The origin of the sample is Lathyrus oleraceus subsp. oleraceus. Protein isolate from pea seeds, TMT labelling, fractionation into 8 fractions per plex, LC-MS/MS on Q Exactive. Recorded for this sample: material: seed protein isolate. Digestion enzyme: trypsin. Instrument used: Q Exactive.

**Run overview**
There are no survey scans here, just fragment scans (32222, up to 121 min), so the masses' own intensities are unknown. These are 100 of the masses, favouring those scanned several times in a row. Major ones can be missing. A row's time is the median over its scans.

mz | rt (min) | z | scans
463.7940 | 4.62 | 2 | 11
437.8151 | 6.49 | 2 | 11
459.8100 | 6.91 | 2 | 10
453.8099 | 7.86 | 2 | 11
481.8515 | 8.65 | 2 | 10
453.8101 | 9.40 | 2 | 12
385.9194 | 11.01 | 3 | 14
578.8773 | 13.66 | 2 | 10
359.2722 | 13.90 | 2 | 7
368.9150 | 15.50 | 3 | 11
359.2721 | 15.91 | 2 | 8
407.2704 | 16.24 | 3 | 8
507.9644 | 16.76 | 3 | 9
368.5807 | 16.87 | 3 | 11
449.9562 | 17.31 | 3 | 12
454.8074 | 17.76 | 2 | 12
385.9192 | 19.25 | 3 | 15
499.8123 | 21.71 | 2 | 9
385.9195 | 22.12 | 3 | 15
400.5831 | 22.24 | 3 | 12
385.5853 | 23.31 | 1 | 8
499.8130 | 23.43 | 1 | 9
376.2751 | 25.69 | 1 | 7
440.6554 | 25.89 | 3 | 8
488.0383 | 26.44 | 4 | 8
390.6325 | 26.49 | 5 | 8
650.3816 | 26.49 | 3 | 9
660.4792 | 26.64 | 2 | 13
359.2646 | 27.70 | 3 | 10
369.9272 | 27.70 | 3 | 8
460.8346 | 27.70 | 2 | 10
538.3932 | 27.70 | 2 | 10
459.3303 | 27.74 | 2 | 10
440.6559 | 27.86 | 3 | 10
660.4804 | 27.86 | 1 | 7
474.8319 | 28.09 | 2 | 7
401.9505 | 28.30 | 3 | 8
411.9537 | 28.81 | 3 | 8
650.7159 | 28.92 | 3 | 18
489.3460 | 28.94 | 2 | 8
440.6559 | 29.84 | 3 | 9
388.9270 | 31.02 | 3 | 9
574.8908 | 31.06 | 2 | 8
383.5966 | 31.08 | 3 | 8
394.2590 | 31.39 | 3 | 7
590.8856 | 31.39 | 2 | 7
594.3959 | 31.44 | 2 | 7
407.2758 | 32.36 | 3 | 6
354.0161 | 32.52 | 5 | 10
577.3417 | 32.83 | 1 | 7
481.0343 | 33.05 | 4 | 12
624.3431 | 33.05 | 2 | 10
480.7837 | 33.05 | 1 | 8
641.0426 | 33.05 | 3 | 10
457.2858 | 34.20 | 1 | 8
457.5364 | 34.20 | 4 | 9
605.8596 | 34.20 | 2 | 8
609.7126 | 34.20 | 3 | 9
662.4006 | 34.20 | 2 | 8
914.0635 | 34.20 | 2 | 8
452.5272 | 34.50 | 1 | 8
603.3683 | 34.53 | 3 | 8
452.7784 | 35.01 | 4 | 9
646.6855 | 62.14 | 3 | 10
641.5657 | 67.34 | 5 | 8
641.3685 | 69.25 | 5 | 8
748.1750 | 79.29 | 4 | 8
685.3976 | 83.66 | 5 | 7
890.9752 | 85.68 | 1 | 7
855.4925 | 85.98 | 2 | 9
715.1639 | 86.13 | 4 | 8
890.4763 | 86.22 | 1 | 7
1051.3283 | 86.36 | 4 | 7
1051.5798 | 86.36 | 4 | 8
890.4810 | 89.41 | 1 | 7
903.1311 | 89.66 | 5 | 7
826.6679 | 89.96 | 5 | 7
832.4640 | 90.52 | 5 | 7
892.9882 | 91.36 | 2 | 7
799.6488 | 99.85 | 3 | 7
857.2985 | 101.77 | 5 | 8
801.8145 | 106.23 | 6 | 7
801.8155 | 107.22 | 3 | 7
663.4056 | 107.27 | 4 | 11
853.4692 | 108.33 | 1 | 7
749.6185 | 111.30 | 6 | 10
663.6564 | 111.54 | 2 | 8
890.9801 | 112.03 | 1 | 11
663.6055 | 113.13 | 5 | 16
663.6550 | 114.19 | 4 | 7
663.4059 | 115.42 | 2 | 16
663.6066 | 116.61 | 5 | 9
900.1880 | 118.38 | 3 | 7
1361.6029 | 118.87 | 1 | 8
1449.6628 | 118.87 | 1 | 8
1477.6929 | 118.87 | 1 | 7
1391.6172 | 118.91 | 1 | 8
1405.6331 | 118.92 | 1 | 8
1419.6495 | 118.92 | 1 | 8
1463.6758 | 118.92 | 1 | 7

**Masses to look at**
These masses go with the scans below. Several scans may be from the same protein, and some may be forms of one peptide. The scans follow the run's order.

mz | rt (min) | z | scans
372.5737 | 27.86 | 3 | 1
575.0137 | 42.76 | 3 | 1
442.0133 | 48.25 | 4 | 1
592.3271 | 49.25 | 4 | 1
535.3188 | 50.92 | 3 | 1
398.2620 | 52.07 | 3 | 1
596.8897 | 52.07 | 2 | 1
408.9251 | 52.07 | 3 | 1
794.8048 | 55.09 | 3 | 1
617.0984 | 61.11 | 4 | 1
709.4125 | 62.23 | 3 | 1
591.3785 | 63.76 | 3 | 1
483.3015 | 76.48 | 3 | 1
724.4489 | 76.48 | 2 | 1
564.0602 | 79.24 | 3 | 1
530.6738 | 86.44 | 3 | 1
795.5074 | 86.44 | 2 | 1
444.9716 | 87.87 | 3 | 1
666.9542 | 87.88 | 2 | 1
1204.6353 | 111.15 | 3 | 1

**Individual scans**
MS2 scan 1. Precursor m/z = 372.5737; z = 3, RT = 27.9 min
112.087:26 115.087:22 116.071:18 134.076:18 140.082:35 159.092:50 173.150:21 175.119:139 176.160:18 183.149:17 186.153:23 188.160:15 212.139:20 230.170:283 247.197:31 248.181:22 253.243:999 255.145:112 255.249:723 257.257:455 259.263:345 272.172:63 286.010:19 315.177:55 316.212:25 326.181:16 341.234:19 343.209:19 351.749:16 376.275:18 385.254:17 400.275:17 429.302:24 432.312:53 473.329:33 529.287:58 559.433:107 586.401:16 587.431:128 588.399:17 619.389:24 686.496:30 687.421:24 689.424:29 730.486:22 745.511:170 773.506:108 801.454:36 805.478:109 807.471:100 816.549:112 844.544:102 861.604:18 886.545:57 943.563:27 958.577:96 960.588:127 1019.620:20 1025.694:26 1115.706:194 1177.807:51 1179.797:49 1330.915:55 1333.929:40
First choice: unassigned

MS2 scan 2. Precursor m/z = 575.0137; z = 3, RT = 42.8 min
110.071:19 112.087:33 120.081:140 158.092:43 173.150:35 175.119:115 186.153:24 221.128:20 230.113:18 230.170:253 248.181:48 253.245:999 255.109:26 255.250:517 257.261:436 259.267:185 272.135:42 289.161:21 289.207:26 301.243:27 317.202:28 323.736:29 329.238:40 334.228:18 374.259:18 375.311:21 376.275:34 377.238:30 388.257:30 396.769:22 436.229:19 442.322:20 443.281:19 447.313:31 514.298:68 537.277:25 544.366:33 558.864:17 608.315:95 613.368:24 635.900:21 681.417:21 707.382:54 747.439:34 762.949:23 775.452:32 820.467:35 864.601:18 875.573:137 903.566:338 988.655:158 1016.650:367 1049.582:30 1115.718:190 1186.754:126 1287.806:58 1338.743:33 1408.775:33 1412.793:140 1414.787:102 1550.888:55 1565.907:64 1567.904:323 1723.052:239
First choice: (tmt)-SK(tmt)TQLVATFNR
Certainty: 0.99
Annotated peaks:
110.071 19 ?
112.087 33 immonium R-NH3
120.081 140 immonium F
158.092 43 y1-NH3
173.150 35 ?
175.119 115 y1
186.153 24 ?
221.128 20 ?
230.113 18 ?
230.170 253 whole tag
248.181 48 ?
253.245 999 ?
255.109 26 ?
255.250 517 ?
257.261 436 ?
259.267 185 ?
272.135 42 y2-NH3
289.161 21 y2
289.207 26 a1
301.243 27 ?
317.202 28 b1
323.736 29 ?
329.238 40 ?
334.228 18 ?
374.259 18 ?
375.311 21 ?
376.275 34 ?
377.238 30 ?
388.257 30 b3²⁺
396.769 22 ?
436.229 19 y3
442.322 20 ?
443.281 19 b4-H2O²⁺
447.313 31 ?
514.298 68 ?
537.277 25 y4
544.366 33 ?
558.864 17 ?
608.315 95 y5
613.368 24 ?
635.900 21 ?
681.417 21 ?
707.382 54 y6
747.439 34 ?
762.949 23 ?
775.452 32 ?
820.467 35 y7
864.601 18 ?
875.573 137 a4
903.566 338 b4
988.655 158 a5
1016.650 367 b5
1049.582 30 y9
1115.718 190 b6
1186.754 126 b7
1287.806 58 b8
1338.743 33 ?
1408.775 33 ?
1412.793 140 ?
1414.787 102 ?
1550.888 55 ?
1565.907 64 ?
1567.904 323 ?
1723.052 239 ?

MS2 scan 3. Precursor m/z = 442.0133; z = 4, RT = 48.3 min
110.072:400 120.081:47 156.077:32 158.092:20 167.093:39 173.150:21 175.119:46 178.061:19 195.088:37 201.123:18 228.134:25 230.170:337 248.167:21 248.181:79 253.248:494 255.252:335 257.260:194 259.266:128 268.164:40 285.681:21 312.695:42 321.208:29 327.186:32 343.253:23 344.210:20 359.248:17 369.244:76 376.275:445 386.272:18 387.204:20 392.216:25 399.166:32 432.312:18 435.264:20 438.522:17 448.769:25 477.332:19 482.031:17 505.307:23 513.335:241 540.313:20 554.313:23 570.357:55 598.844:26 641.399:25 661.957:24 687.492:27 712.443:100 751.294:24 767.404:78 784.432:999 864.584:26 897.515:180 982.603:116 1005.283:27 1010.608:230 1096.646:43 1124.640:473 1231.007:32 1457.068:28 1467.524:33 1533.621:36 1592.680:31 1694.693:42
First choice: (tmt)-RPWDILNAGHK(tmt)
Certainty: 0.99
Annotated peaks:
110.072 400 immonium H
120.081 47 ?
156.077 32 ?
158.092 20 ?
167.093 39 int(GH-CO)
173.150 21 ?
175.119 46 ?
178.061 19 ?
195.088 37 int(GH)
201.123 18 ?
228.134 25 int(LN)
230.170 337 whole tag
248.167 21 ?
248.181 79 ?
253.248 494 ?
255.252 335 ?
257.260 194 ?
259.266 128 ?
268.164 40 ?
285.681 21 y3²⁺
312.695 42 ?
321.208 29 ?
327.186 32 ?
343.253 23 ?
344.210 20 ?
359.248 17 y1-NH3
369.244 76 ?
376.275 445 y1
386.272 18 b1
387.204 20 ?
392.216 25 ?
399.166 32 int(PWD)
432.312 18 ?
435.264 20 ?
438.522 17 ?
448.769 25 ?
477.332 19 ?
482.031 17 ?
505.307 23 ?
513.335 241 y2
540.313 20 y8-NH3²⁺
554.313 23 b7-NH3²⁺
570.357 55 y3
598.844 26 ?
641.399 25 y4
661.957 24 ?
687.492 27 ?
712.443 100 ?
751.294 24 ?
767.404 78 b4-NH3
784.432 999 b4
864.584 26 ?
897.515 180 b5
982.603 116 a6
1005.283 27 ?
1010.608 230 b6
1096.646 43 y8
1124.640 473 b7
1231.007 32 ?
1457.068 28 ?
1467.524 33 ?
1533.621 36 ?
1592.680 31 ?
1694.693 42 ?

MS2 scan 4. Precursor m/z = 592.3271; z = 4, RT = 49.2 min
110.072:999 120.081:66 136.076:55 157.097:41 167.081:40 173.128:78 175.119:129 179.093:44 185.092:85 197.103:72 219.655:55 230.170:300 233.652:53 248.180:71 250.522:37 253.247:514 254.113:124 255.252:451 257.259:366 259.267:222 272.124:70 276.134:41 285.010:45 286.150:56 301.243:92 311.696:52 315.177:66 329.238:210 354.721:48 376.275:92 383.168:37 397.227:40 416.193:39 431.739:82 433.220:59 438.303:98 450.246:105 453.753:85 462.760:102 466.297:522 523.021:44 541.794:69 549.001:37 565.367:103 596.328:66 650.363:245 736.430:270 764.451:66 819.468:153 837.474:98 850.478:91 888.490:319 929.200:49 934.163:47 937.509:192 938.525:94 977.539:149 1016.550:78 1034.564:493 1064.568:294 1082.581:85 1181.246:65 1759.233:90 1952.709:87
First choice: (tmt)-VHVGNTSASHIPSSISIFQR
Certainty: 0.99
Annotated peaks:
110.072 999 immonium H
120.081 66 immonium F
136.076 55 ?
157.097 41 int(VG)
167.081 40 int(PS-H2O)
173.128 78 ?
175.119 129 y1
179.093 44 ?
185.092 85 int(PS)
197.103 72 ?
219.655 55 ?
230.170 300 whole tag
233.652 53 b2²⁺
248.180 71 ?
250.522 37 ?
253.247 514 ?
254.113 124 int(PSS-H2O)
255.252 451 ?
257.259 366 ?
259.267 222 ?
272.124 70 int(PSS)
276.134 41 int(FQ)
285.010 45 ?
286.150 56 y2-NH3
301.243 92 a1
311.696 52 b4²⁺
315.177 66 ?
329.238 210 b1
354.721 48 ?
376.275 92 ?
383.168 37 int(SASH)
397.227 40 ?
416.193 39 ?
431.739 82 ?
433.220 59 y3-NH3
438.303 98 a2
450.246 105 y3
453.753 85 b7-H2O²⁺
462.760 102 b7²⁺
466.297 522 b2
523.021 44 ?
541.794 69 b9²⁺
549.001 37 ?
565.367 103 b3
596.328 66 ?
650.363 245 y5
736.430 270 b5
764.451 66 ?
819.468 153 b6-H2O
837.474 98 b6
850.478 91 y7
888.490 319 ?
929.200 49 ?
934.163 47 ?
937.509 192 y8
938.525 94 ?
977.539 149 b8-H2O
1016.550 78 y9-H2O
1034.564 493 y9
1064.568 294 b9-H2O
1082.581 85 b9
1181.246 65 ?
1759.233 90 ?
1952.709 87 ?

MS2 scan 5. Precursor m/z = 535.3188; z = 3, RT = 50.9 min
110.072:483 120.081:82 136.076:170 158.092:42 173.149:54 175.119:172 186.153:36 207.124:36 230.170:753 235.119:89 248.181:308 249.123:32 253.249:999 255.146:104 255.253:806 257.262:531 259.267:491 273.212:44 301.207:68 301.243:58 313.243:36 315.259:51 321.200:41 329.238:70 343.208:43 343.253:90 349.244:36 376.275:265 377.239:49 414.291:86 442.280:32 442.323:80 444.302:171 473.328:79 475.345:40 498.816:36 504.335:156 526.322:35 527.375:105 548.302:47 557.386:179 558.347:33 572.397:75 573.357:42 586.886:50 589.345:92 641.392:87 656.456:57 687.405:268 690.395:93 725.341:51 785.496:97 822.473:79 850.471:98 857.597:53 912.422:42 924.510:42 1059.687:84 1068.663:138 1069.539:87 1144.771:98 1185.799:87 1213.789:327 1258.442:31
First choice: (tmt)-VLMNYLHQK(tmt)
Certainty: 0.95
Annotated peaks:
110.072 483 immonium H
120.081 82 ?
136.076 170 immonium Y
158.092 42 ?
173.149 54 ?
175.119 172 ?
186.153 36 ?
207.124 36 ?
230.170 753 whole tag
235.119 89 ?
248.181 308 ?
249.123 32 ?
253.249 999 ?
255.146 104 ?
255.253 806 ?
257.262 531 ?
259.267 491 ?
273.212 44 ?
301.207 68 ?
301.243 58 a1
313.243 36 ?
315.259 51 ?
321.200 41 y3²⁺
329.238 70 b1
343.208 43 ?
343.253 90 ?
349.244 36 ?
376.275 265 y1
377.239 49 ?
414.291 86 ?
442.280 32 ?
442.323 80 b2
444.302 171 ?
473.328 79 ?
475.345 40 ?
498.816 36 ?
504.335 156 y2
526.322 35 ?
527.375 105 ?
548.302 47 ?
557.386 179 ?
558.347 33 ?
572.397 75 ?
573.357 42 b3
586.886 50 ?
589.345 92 ?
641.392 87 y3
656.456 57 ?
687.405 268 b4
690.395 93 ?
725.341 51 ?
785.496 97 ?
822.473 79 a5
850.471 98 b5
857.597 53 ?
912.422 42 ?
924.510 42 ?
1059.687 84 ?
1068.663 138 ?
1069.539 87 ?
1144.771 98 ?
1185.799 87 ?
1213.789 327 ?
1258.442 31 ?

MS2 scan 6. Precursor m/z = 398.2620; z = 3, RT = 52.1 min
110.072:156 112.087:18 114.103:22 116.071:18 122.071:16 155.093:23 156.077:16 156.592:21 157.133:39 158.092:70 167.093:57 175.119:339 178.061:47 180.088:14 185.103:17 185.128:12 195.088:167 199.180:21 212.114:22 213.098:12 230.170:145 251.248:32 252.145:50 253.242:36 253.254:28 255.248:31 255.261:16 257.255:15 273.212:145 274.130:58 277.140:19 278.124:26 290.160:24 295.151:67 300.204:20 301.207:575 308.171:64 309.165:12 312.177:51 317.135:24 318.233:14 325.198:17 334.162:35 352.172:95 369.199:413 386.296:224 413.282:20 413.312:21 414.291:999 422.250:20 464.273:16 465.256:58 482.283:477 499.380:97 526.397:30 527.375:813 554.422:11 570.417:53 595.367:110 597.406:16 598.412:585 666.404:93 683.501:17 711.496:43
First choice: (tmt)-AIIAILGHR
Certainty: 0.99
Annotated peaks:
110.072 156 immonium H
112.087 18 immonium R-NH3
114.103 22 ?
116.071 18 ?
122.071 16 ?
155.093 23 ?
156.077 16 ?
156.592 21 y2²⁺
157.133 39 int(IA-CO)
158.092 70 y1-NH3
167.093 57 int(GH-CO)
175.119 339 y1
178.061 47 ?
180.088 14 ?
185.103 17 y3²⁺
185.128 12 int(IA)
195.088 167 int(GH)
199.180 21 ?
212.114 22 ?
213.098 12 ?
230.170 145 whole tag
251.248 32 ?
252.145 50 ?
253.242 36 ?
253.254 28 ?
255.248 31 ?
255.261 16 ?
257.255 15 ?
273.212 145 a1
274.130 58 ?
277.140 19 ?
278.124 26 ?
290.160 24 ?
295.151 67 y2-NH3
300.204 20 ?
301.207 575 b1
308.171 64 int(LGH)
309.165 12 ?
312.177 51 y2
317.135 24 ?
318.233 14 ?
325.198 17 ?
334.162 35 ?
352.172 95 y3-NH3
369.199 413 y3
386.296 224 a2
413.282 20 ?
413.312 21 ?
414.291 999 b2
422.250 20 ?
464.273 16 y4-H2O
465.256 58 y4-NH3
482.283 477 y4
499.380 97 a3
526.397 30 ?
527.375 813 b3
554.422 11 ?
570.417 53 a4
595.367 110 y5
597.406 16 ?
598.412 585 b4
666.404 93 y6
683.501 17 a5
711.496 43 b5

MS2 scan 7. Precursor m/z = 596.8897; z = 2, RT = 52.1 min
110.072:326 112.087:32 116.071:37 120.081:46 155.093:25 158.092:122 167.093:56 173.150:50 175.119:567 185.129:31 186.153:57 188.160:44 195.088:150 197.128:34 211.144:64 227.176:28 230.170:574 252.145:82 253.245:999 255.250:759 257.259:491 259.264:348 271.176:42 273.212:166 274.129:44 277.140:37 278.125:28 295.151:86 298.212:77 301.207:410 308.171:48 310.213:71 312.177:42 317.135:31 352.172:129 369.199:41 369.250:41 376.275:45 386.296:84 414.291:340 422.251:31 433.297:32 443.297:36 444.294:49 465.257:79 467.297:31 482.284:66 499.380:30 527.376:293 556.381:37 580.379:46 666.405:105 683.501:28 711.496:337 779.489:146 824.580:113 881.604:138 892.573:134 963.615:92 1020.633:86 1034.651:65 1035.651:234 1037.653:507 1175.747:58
The same neutral mass as scan 6, at another charge and at about the same time. Shared peaks include scan 6's b2, b3, b5, y1, y2, y3, y4 and y6.
First choice: (tmt)-AIIAILGHR
Certainty: 0.99
Annotated peaks:
110.072 326 immonium H
112.087 32 immonium R-NH3
116.071 37 ?
120.081 46 ?
155.093 25 ?
158.092 122 y1-NH3
167.093 56 ?
173.150 50 ?
175.119 567 y1
185.129 31 ?
186.153 57 ?
188.160 44 ?
195.088 150 ?
197.128 34 ?
211.144 64 ?
227.176 28 ?
230.170 574 whole tag
252.145 82 ?
253.245 999 ?
255.250 759 ?
257.259 491 ?
259.264 348 ?
271.176 42 ?
273.212 166 a1
274.129 44 ?
277.140 37 ?
278.125 28 ?
295.151 86 y2-NH3
298.212 77 int(IIA)
301.207 410 b1
308.171 48 int(LGH)
310.213 71 ?
312.177 42 y2
317.135 31 ?
352.172 129 y3-NH3
369.199 41 y3
369.250 41 ?
376.275 45 ?
386.296 84 a2
414.291 340 b2
422.251 31 ?
433.297 32 ?
443.297 36 ?
444.294 49 ?
465.257 79 y4-NH3
467.297 31 ?
482.284 66 y4
499.380 30 a3
527.376 293 b3
556.381 37 ?
580.379 46 ?
666.405 105 y6
683.501 28 a5
711.496 337 b5
779.489 146 y7
824.580 113 b6
881.604 138 b7
892.573 134 y8
963.615 92 ?
1020.633 86 ?
1034.651 65 ?
1035.651 234 ?
1037.653 507 ?
1175.747 58 ?

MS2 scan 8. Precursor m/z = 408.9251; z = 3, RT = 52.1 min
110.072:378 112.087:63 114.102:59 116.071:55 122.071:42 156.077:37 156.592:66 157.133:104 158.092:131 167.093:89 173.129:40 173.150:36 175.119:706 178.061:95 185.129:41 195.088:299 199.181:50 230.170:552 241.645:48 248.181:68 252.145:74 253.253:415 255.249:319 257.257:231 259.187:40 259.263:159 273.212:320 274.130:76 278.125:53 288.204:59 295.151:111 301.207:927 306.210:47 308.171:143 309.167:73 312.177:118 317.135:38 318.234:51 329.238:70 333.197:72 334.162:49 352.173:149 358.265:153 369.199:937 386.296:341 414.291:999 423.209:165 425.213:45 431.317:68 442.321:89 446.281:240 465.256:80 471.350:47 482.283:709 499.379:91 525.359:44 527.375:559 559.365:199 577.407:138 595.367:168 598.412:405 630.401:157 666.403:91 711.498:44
First choice: (tmt)-SVITILGHR
Certainty: 0.98
Annotated peaks:
110.072 378 immonium H
112.087 63 immonium R-NH3
114.102 59 ?
116.071 55 ?
122.071 42 ?
156.077 37 ?
156.592 66 y2²⁺
157.133 104 ?
158.092 131 y1-NH3
167.093 89 ?
173.129 40 ?
173.150 36 ?
175.119 706 y1
178.061 95 ?
185.129 41 ?
195.088 299 ?
199.181 50 ?
230.170 552 whole tag
241.645 48 y4²⁺
248.181 68 ?
252.145 74 ?
253.253 415 ?
255.249 319 ?
257.257 231 ?
259.187 40 ?
259.263 159 ?
273.212 320 ?
274.130 76 ?
278.125 53 ?
288.204 59 ?
295.151 111 y2-NH3
301.207 927 ?
306.210 47 ?
308.171 143 int(LGH)
309.167 73 ?
312.177 118 y2
317.135 38 ?
318.234 51 ?
329.238 70 ?
333.197 72 ?
334.162 49 ?
352.173 149 y3-NH3
358.265 153 ?
369.199 937 y3
386.296 341 ?
414.291 999 ?
423.209 165 ?
425.213 45 ?
431.317 68 ?
442.321 89 ?
446.281 240 ?
465.256 80 y4-NH3
471.350 47 ?
482.283 709 y4
499.379 91 ?
525.359 44 ?
527.375 559 ?
559.365 199 ?
577.407 138 ?
595.367 168 y5
598.412 405 ?
630.401 157 b4
666.403 91 ?
711.498 44 ?

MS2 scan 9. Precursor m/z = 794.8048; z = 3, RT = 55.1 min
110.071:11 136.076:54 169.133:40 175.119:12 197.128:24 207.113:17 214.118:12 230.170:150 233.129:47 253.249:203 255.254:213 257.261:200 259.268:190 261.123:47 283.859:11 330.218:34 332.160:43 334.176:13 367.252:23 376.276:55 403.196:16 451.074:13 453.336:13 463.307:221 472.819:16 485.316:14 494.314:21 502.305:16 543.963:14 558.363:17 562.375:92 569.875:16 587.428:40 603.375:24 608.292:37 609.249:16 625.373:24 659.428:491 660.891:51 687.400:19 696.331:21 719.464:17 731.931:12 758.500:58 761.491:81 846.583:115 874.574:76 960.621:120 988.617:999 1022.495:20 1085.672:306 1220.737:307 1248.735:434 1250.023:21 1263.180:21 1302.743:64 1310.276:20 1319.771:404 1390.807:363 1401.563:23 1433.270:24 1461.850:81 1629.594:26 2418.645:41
First choice: (tmt)-K(tmt)SSLNPYAAAYVPVSK(tmt)
Certainty: 0.99
Annotated peaks:
110.071 11 ?
136.076 54 immonium Y
169.133 40 int(VP-CO)
175.119 12 ?
197.128 24 int(VP)
207.113 17 ?
214.118 12 int(AAA)
230.170 150 whole tag
233.129 47 int(PY-CO)
253.249 203 ?
255.254 213 ?
257.261 200 ?
259.268 190 ?
261.123 47 int(PY)
283.859 11 ?
330.218 34 y4²⁺
332.160 43 int(PYA)
334.176 13 int(AYV)
367.252 23 ?
376.276 55 y1
403.196 16 int(PYAA)
451.074 13 ?
453.336 13 ?
463.307 221 y2
472.819 16 ?
485.316 14 ?
494.314 21 ?
502.305 16 ?
543.963 14 ?
558.363 17 ?
562.375 92 y3
569.875 16 ?
587.428 40 b1
603.375 24 ?
608.292 37 ?
609.249 16 ?
625.373 24 ?
659.428 491 y4
660.891 51 ?
687.400 19 b9-NH3²⁺
696.331 21 ?
719.464 17 ?
731.931 12 ?
758.500 58 y5
761.491 81 b3
846.583 115 a4
874.574 76 b4
960.621 120 a5
988.617 999 b5
1022.495 20 ?
1085.672 306 b6
1220.737 307 a7
1248.735 434 b7
1250.023 21 ?
1263.180 21 ?
1302.743 64 b8-NH3
1310.276 20 ?
1319.771 404 b8
1390.807 363 b9
1401.563 23 ?
1433.270 24 ?
1461.850 81 b10
1629.594 26 ?
2418.645 41 ?

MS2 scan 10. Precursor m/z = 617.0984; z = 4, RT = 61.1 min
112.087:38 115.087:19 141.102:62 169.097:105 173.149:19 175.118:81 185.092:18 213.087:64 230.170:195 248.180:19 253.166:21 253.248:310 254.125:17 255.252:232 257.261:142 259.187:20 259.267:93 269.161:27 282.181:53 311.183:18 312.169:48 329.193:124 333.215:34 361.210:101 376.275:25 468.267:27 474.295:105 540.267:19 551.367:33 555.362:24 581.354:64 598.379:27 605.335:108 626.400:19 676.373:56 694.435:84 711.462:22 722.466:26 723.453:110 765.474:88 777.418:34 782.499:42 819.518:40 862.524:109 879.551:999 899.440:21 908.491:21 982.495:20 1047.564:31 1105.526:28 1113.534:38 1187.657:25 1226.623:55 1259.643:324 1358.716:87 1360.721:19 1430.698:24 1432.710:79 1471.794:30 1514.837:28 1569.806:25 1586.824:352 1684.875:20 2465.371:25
First choice: (tmt)-MIMATNRPDVLDPALLRPGR
Certainty: 0.99
Annotated peaks:
112.087 38 immonium R-NH3
115.087 19 ?
141.102 62 int(PA-CO)
169.097 105 int(PA)
173.149 19 ?
175.118 81 y1
185.092 18 int(PD-CO)
213.087 64 int(PD)
230.170 195 whole tag
248.180 19 ?
253.166 21 ?
253.248 310 ?
254.125 17 ?
255.252 232 ?
257.261 142 ?
259.187 20 ?
259.267 93 ?
269.161 27 ?
282.181 53 int(PAL)
311.183 18 y3-H2O
312.169 48 y3-NH3
329.193 124 y3
333.215 34 a1
361.210 101 b1
376.275 25 ?
468.267 27 y4-NH3
474.295 105 b2
540.267 19 int(PDVLD)
551.367 33 int(PALLR)
555.362 24 ?
581.354 64 y5-NH3
598.379 27 y5
605.335 108 b3
626.400 19 ?
676.373 56 b4
694.435 84 y6-NH3
711.462 22 y6
722.466 26 ?
723.453 110 ?
765.474 88 y7-NH3
777.418 34 b5
782.499 42 y7
819.518 40 ?
862.524 109 y8-NH3
879.551 999 y8
899.440 21 ?
908.491 21 ?
982.495 20 ?
1047.564 31 b7
1105.526 28 ?
1113.534 38 ?
1187.657 25 ?
1226.623 55 ?
1259.643 324 b9
1358.716 87 b10
1360.721 19 ?
1430.698 24 ?
1432.710 79 ?
1471.794 30 b11
1514.837 28 ?
1569.806 25 b12-NH3
1586.824 352 b12
1684.875 20 ?
2465.371 25 precursor

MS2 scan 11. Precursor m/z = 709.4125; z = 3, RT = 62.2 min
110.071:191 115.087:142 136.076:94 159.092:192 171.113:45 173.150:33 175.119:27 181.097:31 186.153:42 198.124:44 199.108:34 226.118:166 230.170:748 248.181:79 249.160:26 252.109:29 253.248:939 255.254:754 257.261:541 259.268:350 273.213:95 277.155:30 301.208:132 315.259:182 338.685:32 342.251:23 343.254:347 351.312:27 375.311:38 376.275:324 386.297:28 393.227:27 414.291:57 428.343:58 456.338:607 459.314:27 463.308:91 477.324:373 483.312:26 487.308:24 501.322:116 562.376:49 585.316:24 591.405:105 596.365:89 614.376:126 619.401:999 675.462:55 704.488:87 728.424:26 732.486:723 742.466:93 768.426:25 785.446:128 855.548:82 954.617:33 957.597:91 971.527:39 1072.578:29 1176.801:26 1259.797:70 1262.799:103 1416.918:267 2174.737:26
First choice: (tmt)-IIYLPQPTWGNHTK(tmt)
Certainty: 0.99
Annotated peaks:
110.071 191 immonium H
115.087 142 ?
136.076 94 immonium Y
159.092 192 immonium W
171.113 45 int(PT-CO)
173.150 33 ?
175.119 27 ?
181.097 31 int(PT-H2O)
186.153 42 ?
198.124 44 int(PQ-CO)
199.108 34 int(PT)
226.118 166 int(PQ)
230.170 748 whole tag
248.181 79 ?
249.160 26 int(IY-CO)
252.109 29 int(NH)
253.248 939 ?
255.254 754 ?
257.261 541 ?
259.268 350 ?
273.213 95 ?
277.155 30 int(IY)
301.208 132 ?
315.259 182 a1
338.685 32 ?
342.251 23 ?
343.254 347 b1
351.312 27 ?
375.311 38 ?
376.275 324 y1
386.297 28 ?
393.227 27 y5²⁺
414.291 57 ?
428.343 58 a2
456.338 607 b2
459.314 27 y2-H2O
463.308 91 ?
477.324 373 y2
483.312 26 ?
487.308 24 ?
501.322 116 ?
562.376 49 ?
585.316 24 y8²⁺
591.405 105 a3
596.365 89 ?
614.376 126 y3
619.401 999 b3
675.462 55 ?
704.488 87 a4
728.424 26 y4
732.486 723 b4
742.466 93 ?
768.426 25 y5-NH3
785.446 128 y5
855.548 82 ?
954.617 33 ?
957.597 91 b6
971.527 39 y6
1072.578 29 y7
1176.801 26 ?
1259.797 70 ?
1262.799 103 ?
1416.918 267 ?
2174.737 26 ?
Probably co-isolated: (tmt)-ALSLQLVSK(tmt) [z=2] - b2 = 414.291; y2 = 463.308; b3 = 501.322; y3 = 562.376; y4 = 675.462; b5 = 742.466; b6 = 855.548; b7 = 954.617

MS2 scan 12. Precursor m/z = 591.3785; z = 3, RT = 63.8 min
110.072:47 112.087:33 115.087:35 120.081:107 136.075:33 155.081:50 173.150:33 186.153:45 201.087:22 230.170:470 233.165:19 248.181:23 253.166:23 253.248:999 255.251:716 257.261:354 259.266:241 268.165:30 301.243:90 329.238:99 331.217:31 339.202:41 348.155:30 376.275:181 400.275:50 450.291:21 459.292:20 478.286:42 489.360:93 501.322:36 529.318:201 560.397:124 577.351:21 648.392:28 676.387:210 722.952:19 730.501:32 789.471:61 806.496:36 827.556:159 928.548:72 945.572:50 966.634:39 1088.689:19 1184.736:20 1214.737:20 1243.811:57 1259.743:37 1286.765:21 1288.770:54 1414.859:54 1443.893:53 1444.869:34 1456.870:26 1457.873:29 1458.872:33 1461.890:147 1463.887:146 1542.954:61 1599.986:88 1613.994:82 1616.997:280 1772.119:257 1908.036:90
First choice: (tmt)-VAEFLRPGIALK(tmt)
Certainty: 0.99
Annotated peaks:
110.072 47 ?
112.087 33 immonium R-NH3
115.087 35 ?
120.081 107 immonium F
136.075 33 ?
155.081 50 ?
173.150 33 ?
186.153 45 ?
201.087 22 ?
230.170 470 whole tag
233.165 19 ?
248.181 23 ?
253.166 23 ?
253.248 999 ?
255.251 716 ?
257.261 354 ?
259.266 241 ?
268.165 30 int(PGI)
301.243 90 a1
329.238 99 b1
331.217 31 ?
339.202 41 int(PGIA)
348.155 30 int(AEF)
376.275 181 y1
400.275 50 b2
450.291 21 ?
459.292 20 ?
478.286 42 ?
489.360 93 y2
501.322 36 a3
529.318 201 b3
560.397 124 y3
577.351 21 ?
648.392 28 a4
676.387 210 b4
722.952 19 ?
730.501 32 y5
789.471 61 b5
806.496 36 ?
827.556 159 y6
928.548 72 b6-NH3
945.572 50 b6
966.634 39 y7-NH3
1088.689 19 ?
1184.736 20 ?
1214.737 20 ?
1243.811 57 y9
1259.743 37 ?
1286.765 21 ?
1288.770 54 ?
1414.859 54 ?
1443.893 53 y11
1444.869 34 ?
1456.870 26 ?
1457.873 29 ?
1458.872 33 ?
1461.890 147 ?
1463.887 146 ?
1542.954 61 ?
1599.986 88 ?
1613.994 82 ?
1616.997 280 ?
1772.119 257 precursor
1908.036 90 ?

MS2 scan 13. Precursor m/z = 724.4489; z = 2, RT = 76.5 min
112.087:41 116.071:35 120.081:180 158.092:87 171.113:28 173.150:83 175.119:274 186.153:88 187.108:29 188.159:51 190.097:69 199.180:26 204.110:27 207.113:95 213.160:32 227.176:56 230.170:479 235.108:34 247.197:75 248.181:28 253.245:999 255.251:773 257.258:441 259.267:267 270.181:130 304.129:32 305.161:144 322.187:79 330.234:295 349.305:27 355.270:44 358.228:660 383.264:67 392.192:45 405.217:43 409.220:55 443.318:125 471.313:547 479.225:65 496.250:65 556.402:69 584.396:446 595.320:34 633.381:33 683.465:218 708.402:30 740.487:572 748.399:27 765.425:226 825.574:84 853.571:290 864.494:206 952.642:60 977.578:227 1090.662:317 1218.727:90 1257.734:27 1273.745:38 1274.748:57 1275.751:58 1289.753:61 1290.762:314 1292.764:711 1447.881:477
First choice: (tmt)-QLLVGLVSSFR
Certainty: 0.99
Annotated peaks:
112.087 41 immonium R-NH3
116.071 35 ?
120.081 180 immonium F
158.092 87 y1-NH3
171.113 28 int(GL)
173.150 83 ?
175.119 274 y1
186.153 88 ?
187.108 29 int(VS)
188.159 51 ?
190.097 69 ?
199.180 26 int(LL-CO)
204.110 27 ?
207.113 95 int(SF-CO)
213.160 32 int(LV)
227.176 56 int(LL)
230.170 479 whole tag
235.108 34 int(SF)
247.197 75 ?
248.181 28 ?
253.245 999 ?
255.251 773 ?
257.258 441 ?
259.267 267 ?
270.181 130 int(LVG)
304.129 32 ?
305.161 144 y2-NH3
322.187 79 y2
330.234 295 a1
349.305 27 ?
355.270 44 ?
358.228 660 b1
383.264 67 int(LLVG)
392.192 45 y3-NH3
405.217 43 ?
409.220 55 y3
443.318 125 a2
471.313 547 b2
479.225 65 y4-NH3
496.250 65 y4
556.402 69 a3
584.396 446 b3
595.320 34 y5
633.381 33 ?
683.465 218 b4
708.402 30 y6
740.487 572 b5
748.399 27 y7-NH3
765.425 226 y7
825.574 84 a6
853.571 290 b6
864.494 206 y8
952.642 60 b7
977.578 227 y9
1090.662 317 y10
1218.727 90 ?
1257.734 27 ?
1273.745 38 ?
1274.748 57 ?
1275.751 58 ?
1289.753 61 ?
1290.762 314 ?
1292.764 711 ?
1447.881 477 precursor

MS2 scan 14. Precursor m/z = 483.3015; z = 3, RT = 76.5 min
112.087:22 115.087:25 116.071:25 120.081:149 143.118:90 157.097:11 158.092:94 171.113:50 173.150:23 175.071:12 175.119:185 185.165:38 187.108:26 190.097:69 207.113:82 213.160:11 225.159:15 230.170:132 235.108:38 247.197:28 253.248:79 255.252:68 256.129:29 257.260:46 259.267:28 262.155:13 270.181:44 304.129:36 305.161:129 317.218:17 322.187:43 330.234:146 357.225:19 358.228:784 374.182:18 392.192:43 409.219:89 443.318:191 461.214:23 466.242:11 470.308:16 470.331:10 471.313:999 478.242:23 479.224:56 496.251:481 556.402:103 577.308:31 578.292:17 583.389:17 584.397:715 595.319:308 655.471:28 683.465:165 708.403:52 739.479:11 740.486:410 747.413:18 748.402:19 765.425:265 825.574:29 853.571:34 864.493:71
Same neutral mass as scan 13, in a different charge state and at about the same time. Recurring here: scan 13's y1, y2, y3, y4, y5, y6, y7 and y8.
First choice: (tmt)-QLLVGLVSSFR
Certainty: 0.99
Annotated peaks:
112.087 22 immonium R-NH3
115.087 25 ?
116.071 25 ?
120.081 149 immonium F
143.118 90 int(GL-CO)
157.097 11 int(VG)
158.092 94 y1-NH3
171.113 50 int(GL)
173.150 23 ?
175.071 12 int(SS)
175.119 185 y1
185.165 38 int(LV-CO)
187.108 26 int(VS)
190.097 69 ?
207.113 82 int(SF-CO)
213.160 11 int(LV)
225.159 15 ?
230.170 132 whole tag
235.108 38 int(SF)
247.197 28 ?
253.248 79 ?
255.252 68 ?
256.129 29 ?
257.260 46 ?
259.267 28 ?
262.155 13 ?
270.181 44 int(LVG)
304.129 36 ?
305.161 129 y2-NH3
317.218 17 ?
322.187 43 y2
330.234 146 a1
357.225 19 ?
358.228 784 b1
374.182 18 ?
392.192 43 y3-NH3
409.219 89 y3
443.318 191 a2
461.214 23 ?
466.242 11 ?
470.308 16 ?
470.331 10 ?
471.313 999 b2
478.242 23 y4-H2O
479.224 56 y4-NH3
496.251 481 y4
556.402 103 a3
577.308 31 y5-H2O
578.292 17 y5-NH3
583.389 17 ?
584.397 715 b3
595.319 308 y5
655.471 28 a4
683.465 165 b4
708.403 52 y6
739.479 11 ?
740.486 410 b5
747.413 18 y7-H2O
748.402 19 y7-NH3
765.425 265 y7
825.574 29 a6
853.571 34 b6
864.493 71 y8

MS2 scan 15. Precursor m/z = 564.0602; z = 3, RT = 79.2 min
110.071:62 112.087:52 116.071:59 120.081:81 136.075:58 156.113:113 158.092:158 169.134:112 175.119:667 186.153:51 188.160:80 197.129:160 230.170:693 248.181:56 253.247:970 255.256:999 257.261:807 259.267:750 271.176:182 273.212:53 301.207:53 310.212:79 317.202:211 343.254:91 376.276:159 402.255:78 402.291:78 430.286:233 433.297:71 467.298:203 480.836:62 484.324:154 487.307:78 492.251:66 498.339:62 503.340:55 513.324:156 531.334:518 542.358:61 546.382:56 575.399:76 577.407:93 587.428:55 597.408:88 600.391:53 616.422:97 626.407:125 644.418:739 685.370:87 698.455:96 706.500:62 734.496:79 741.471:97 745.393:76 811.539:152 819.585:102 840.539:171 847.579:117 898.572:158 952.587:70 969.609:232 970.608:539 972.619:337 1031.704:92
First choice: (tmt)-K(tmt)FILALLGK(tmt)
Certainty: 0.90
Annotated peaks:
110.071 62 ?
112.087 52 ?
116.071 59 ?
120.081 81 immonium F
136.075 58 ?
156.113 113 ?
158.092 158 ?
169.134 112 ?
175.119 667 ?
186.153 51 ?
188.160 80 ?
197.129 160 ?
230.170 693 whole tag
248.181 56 ?
253.247 970 ?
255.256 999 ?
257.261 807 ?
259.267 750 ?
271.176 182 ?
273.212 53 ?
301.207 53 ?
310.212 79 ?
317.202 211 ?
343.254 91 ?
376.276 159 y1
402.255 78 ?
402.291 78 ?
430.286 233 ?
433.297 71 y2
467.298 203 ?
480.836 62 b4²⁺
484.324 154 ?
487.307 78 ?
492.251 66 ?
498.339 62 ?
503.340 55 ?
513.324 156 ?
531.334 518 ?
542.358 61 ?
546.382 56 y3
575.399 76 ?
577.407 93 ?
587.428 55 b1
597.408 88 ?
600.391 53 ?
616.422 97 ?
626.407 125 ?
644.418 739 ?
685.370 87 ?
698.455 96 ?
706.500 62 a2
734.496 79 b2
741.471 97 ?
745.393 76 ?
811.539 152 ?
819.585 102 a3
840.539 171 ?
847.579 117 b3
898.572 158 ?
952.587 70 ?
969.609 232 ?
970.608 539 ?
972.619 337 ?
1031.704 92 b5

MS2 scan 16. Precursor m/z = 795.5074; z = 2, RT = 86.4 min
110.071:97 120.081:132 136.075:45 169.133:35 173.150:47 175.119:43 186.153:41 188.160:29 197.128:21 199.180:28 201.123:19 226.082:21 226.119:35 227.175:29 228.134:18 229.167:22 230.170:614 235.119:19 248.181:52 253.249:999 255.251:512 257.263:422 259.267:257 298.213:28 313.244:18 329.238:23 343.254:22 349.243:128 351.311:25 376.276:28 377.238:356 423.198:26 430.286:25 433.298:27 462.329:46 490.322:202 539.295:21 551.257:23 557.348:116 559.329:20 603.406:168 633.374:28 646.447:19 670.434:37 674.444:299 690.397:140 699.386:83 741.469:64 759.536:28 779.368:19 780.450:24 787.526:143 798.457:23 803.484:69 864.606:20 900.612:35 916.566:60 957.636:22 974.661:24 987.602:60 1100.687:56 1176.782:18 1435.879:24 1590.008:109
First choice: (tmt)-FILALLGK(tmt)QE
Certainty: 0.99
Annotated peaks:
110.071 97 ?
120.081 132 immonium F
136.075 45 ?
169.133 35 ?
173.150 47 ?
175.119 43 ?
186.153 41 ?
188.160 29 ?
197.128 21 ?
199.180 28 ?
201.123 19 ?
226.082 21 ?
226.119 35 ?
227.175 29 ?
228.134 18 ?
229.167 22 ?
230.170 614 whole tag
235.119 19 ?
248.181 52 ?
253.249 999 ?
255.251 512 ?
257.263 422 ?
259.267 257 ?
298.213 28 int(ILA)
313.244 18 ?
329.238 23 ?
343.254 22 ?
349.243 128 a1
351.311 25 ?
376.276 28 ?
377.238 356 b1
423.198 26 ?
430.286 25 ?
433.298 27 ?
462.329 46 a2
490.322 202 b2
539.295 21 ?
551.257 23 ?
557.348 116 ?
559.329 20 ?
603.406 168 b3
633.374 28 y3
646.447 19 a4
670.434 37 ?
674.444 299 b4
690.397 140 y4
699.386 83 ?
741.469 64 ?
759.536 28 a5
779.368 19 ?
780.450 24 ?
787.526 143 b5
798.457 23 ?
803.484 69 y5
864.606 20 ?
900.612 35 b6
916.566 60 y6
957.636 22 b7
974.661 24 ?
987.602 60 y7
1100.687 56 y8
1176.782 18 ?
1435.879 24 ?
1590.008 109 precursor

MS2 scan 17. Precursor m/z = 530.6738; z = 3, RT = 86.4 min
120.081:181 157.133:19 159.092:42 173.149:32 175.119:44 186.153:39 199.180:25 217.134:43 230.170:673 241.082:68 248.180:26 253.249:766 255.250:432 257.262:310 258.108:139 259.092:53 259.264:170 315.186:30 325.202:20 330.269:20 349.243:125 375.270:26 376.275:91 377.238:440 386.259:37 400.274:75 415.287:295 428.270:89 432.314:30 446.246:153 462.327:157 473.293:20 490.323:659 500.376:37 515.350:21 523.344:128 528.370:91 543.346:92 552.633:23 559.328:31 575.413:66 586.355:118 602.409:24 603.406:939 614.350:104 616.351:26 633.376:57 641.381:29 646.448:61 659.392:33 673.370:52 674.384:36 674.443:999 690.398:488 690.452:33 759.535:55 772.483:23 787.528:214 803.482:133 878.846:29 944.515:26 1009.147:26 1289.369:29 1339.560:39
Same neutral mass as scan 16, in a different charge state and at about the same time. Recurring here: scan 16's b1, b2, b3, b4, b5, y3, y4 and y5.
First choice: (tmt)-FILALLGK(tmt)QE
Certainty: 0.99
Annotated peaks:
120.081 181 immonium F
157.133 19 ?
159.092 42 ?
173.149 32 ?
175.119 44 ?
186.153 39 ?
199.180 25 ?
217.134 43 ?
230.170 673 whole tag
241.082 68 ?
248.180 26 ?
253.249 766 ?
255.250 432 ?
257.262 310 ?
258.108 139 y2-H2O
259.092 53 y2-NH3
259.264 170 ?
315.186 30 ?
325.202 20 ?
330.269 20 ?
349.243 125 a1
375.270 26 ?
376.275 91 ?
377.238 440 b1
386.259 37 ?
400.274 75 ?
415.287 295 int(GK(tmt))
428.270 89 ?
432.314 30 ?
446.246 153 ?
462.327 157 a2
473.293 20 ?
490.323 659 b2
500.376 37 ?
515.350 21 ?
523.344 128 ?
528.370 91 int(LGK(tmt))
543.346 92 int(GK(tmt)Q)
552.633 23 ?
559.328 31 ?
575.413 66 a3
586.355 118 ?
602.409 24 ?
603.406 939 b3
614.350 104 ?
616.351 26 y3-NH3
633.376 57 y3
641.381 29 ?
646.448 61 a4
659.392 33 ?
673.370 52 y4-NH3
674.384 36 ?
674.443 999 b4
690.398 488 y4
690.452 33 ?
759.535 55 a5
772.483 23 ?
787.528 214 b5
803.482 133 y5
878.846 29 ?
944.515 26 ?
1009.147 26 ?
1289.369 29 ?
1339.560 39 ?

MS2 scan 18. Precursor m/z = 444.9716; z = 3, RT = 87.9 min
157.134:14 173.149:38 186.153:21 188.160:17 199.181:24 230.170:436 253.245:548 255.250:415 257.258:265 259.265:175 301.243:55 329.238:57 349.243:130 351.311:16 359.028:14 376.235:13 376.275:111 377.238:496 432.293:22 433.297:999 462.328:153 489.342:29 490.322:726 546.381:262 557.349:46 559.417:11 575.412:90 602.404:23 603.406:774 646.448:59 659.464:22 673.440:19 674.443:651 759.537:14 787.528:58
Compared with scan 17, the neutral mass is about 257.11 Da lighter. Recurring here: scan 17's b1, b2, b3, b4 and b5. Shifted by that mass: scan 17's y3 to 376.275 (y1 here), y4 to 433.297 (y2 here), y5 to 546.381 (y3 here).
First choice: (tmt)-FILALLGK(tmt)
Certainty: 0.99
Annotated peaks:
157.134 14 ?
173.149 38 ?
186.153 21 ?
188.160 17 ?
199.181 24 ?
230.170 436 whole tag
253.245 548 ?
255.250 415 ?
257.258 265 ?
259.265 175 ?
301.243 55 ?
329.238 57 ?
349.243 130 a1
351.311 16 ?
359.028 14 ?
376.235 13 ?
376.275 111 y1
377.238 496 b1
432.293 22 ?
433.297 999 y2
462.328 153 a2
489.342 29 ?
490.322 726 b2
546.381 262 y3
557.349 46 ?
559.417 11 ?
575.412 90 a3
602.404 23 ?
603.406 774 b3
646.448 59 a4
659.464 22 y4
673.440 19 ?
674.443 651 b4
759.537 14 a5
787.528 58 b5

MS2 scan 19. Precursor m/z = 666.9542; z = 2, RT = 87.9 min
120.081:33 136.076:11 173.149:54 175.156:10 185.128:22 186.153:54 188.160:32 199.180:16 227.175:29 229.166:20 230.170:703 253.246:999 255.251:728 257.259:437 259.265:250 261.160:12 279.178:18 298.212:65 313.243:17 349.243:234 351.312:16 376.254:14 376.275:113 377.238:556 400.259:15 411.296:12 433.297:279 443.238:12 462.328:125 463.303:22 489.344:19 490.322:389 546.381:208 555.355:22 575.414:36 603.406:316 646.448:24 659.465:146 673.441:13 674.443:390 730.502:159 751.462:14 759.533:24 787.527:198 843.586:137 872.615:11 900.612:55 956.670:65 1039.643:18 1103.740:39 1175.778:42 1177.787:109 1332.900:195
The same neutral mass as scan 18, at another charge and at about the same time. Recurring here: scan 18's b2, b3, b4, b5, y1, y2, y3 and y4.
First choice: (tmt)-FILALLGK(tmt)
Certainty: 0.99
Annotated peaks:
120.081 33 immonium F
136.076 11 ?
173.149 54 ?
175.156 10 ?
185.128 22 int(LA)
186.153 54 ?
188.160 32 ?
199.180 16 int(IL-CO)
227.175 29 int(IL)
229.166 20 ?
230.170 703 whole tag
253.246 999 ?
255.251 728 ?
257.259 437 ?
259.265 250 ?
261.160 12 ?
279.178 18 ?
298.212 65 int(ILA)
313.243 17 ?
349.243 234 a1
351.312 16 ?
376.254 14 ?
376.275 113 y1
377.238 556 b1
400.259 15 ?
411.296 12 int(ILAL)
433.297 279 y2
443.238 12 ?
462.328 125 a2
463.303 22 ?
489.344 19 ?
490.322 389 b2
546.381 208 y3
555.355 22 ?
575.414 36 a3
603.406 316 b3
646.448 24 a4
659.465 146 y4
673.441 13 ?
674.443 390 b4
730.502 159 y5
751.462 14 ?
759.533 24 a5
787.527 198 b5
843.586 137 y6
872.615 11 a6
900.612 55 b6
956.670 65 y7
1039.643 18 ?
1103.740 39 ?
1175.778 42 ?
1177.787 109 ?
1332.900 195 precursor

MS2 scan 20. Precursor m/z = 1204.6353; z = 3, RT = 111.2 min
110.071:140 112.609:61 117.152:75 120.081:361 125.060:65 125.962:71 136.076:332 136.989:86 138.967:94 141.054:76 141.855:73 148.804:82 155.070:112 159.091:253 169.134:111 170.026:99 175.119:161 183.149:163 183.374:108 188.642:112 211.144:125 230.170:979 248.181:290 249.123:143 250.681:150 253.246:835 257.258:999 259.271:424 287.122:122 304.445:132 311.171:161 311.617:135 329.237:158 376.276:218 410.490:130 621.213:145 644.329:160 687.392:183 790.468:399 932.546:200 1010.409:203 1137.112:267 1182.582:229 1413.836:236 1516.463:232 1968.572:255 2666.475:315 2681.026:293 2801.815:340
First choice: not identified

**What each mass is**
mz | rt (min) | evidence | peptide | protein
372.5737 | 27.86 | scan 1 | not assigned | -
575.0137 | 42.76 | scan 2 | (tmt)-SK(tmt)TQLVATFNR | Annexin (A0A9D4WX61)
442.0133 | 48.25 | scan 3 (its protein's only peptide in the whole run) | (tmt)-RPWDILNAGHK(tmt) | methionine--tRNA ligase (A0A9D4X6I0) (rests on one peptide)
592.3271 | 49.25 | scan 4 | (tmt)-VHVGNTSASHIPSSISIFQR | Auxin transport protein BIG (A0A9D4Y3L3)
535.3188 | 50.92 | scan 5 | (tmt)-VLMNYLHQK(tmt) | Auxin transport protein BIG (A0A9D4Y3L3)
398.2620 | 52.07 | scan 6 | (tmt)-AIIAILGHR | Annexin (A0A9D4WX61)
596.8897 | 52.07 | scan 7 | (tmt)-AIIAILGHR | Annexin (A0A9D4WX61)
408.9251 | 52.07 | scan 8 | (tmt)-SVITILGHR | a variant or close relative of Annexin (A0A9D4WX61)
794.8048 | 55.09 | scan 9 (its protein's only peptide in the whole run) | (tmt)-K(tmt)SSLNPYAAAYVPVSK(tmt) | CUE domain-containing protein (A0A9D4W2E5) (rests on one peptide)
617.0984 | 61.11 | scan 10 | (tmt)-MIMATNRPDVLDPALLRPGR | 26S proteasome regulatory subunit S10B B (A0A9D4WJW7)
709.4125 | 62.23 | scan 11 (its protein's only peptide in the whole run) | (tmt)-IIYLPQPTWGNHTK(tmt) | Aspartate aminotransferase (A0A9D5ACJ8) (rests on one peptide)
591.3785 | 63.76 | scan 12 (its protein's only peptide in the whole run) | (tmt)-VAEFLRPGIALK(tmt) | Villin-2 (A0A9D4XV13) (rests on one peptide)
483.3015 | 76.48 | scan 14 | (tmt)-QLLVGLVSSFR | Annexin (A0A9D4WX61)
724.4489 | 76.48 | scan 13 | (tmt)-QLLVGLVSSFR | Annexin (A0A9D4WX61)
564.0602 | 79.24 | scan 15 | (tmt)-K(tmt)FILALLGK(tmt) | Annexin (A0A9D4WX61)
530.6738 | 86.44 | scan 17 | (tmt)-FILALLGK(tmt)QE | Annexin (A0A9D4WX61)
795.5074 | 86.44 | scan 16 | (tmt)-FILALLGK(tmt)QE | Annexin (A0A9D4WX61)
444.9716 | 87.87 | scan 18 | (tmt)-FILALLGK(tmt) | Annexin (A0A9D4WX61)
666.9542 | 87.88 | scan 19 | (tmt)-FILALLGK(tmt) | Annexin (A0A9D4WX61)
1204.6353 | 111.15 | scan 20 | not assigned | -

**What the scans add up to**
- Scans 2, 6, 7, 8, 13, 14, 15, 16, 17, 18 and 19: 7 peptides of Annexin (KIW84_056064, A0A9D4WX61) or of its close relatives.
- Scans 4 and 5: 2 peptides of Auxin transport protein BIG (KIW84_036161, A0A9D4Y3L3). These scans cover residues 2220-2239 and 3615-3623 of its 5099 residues.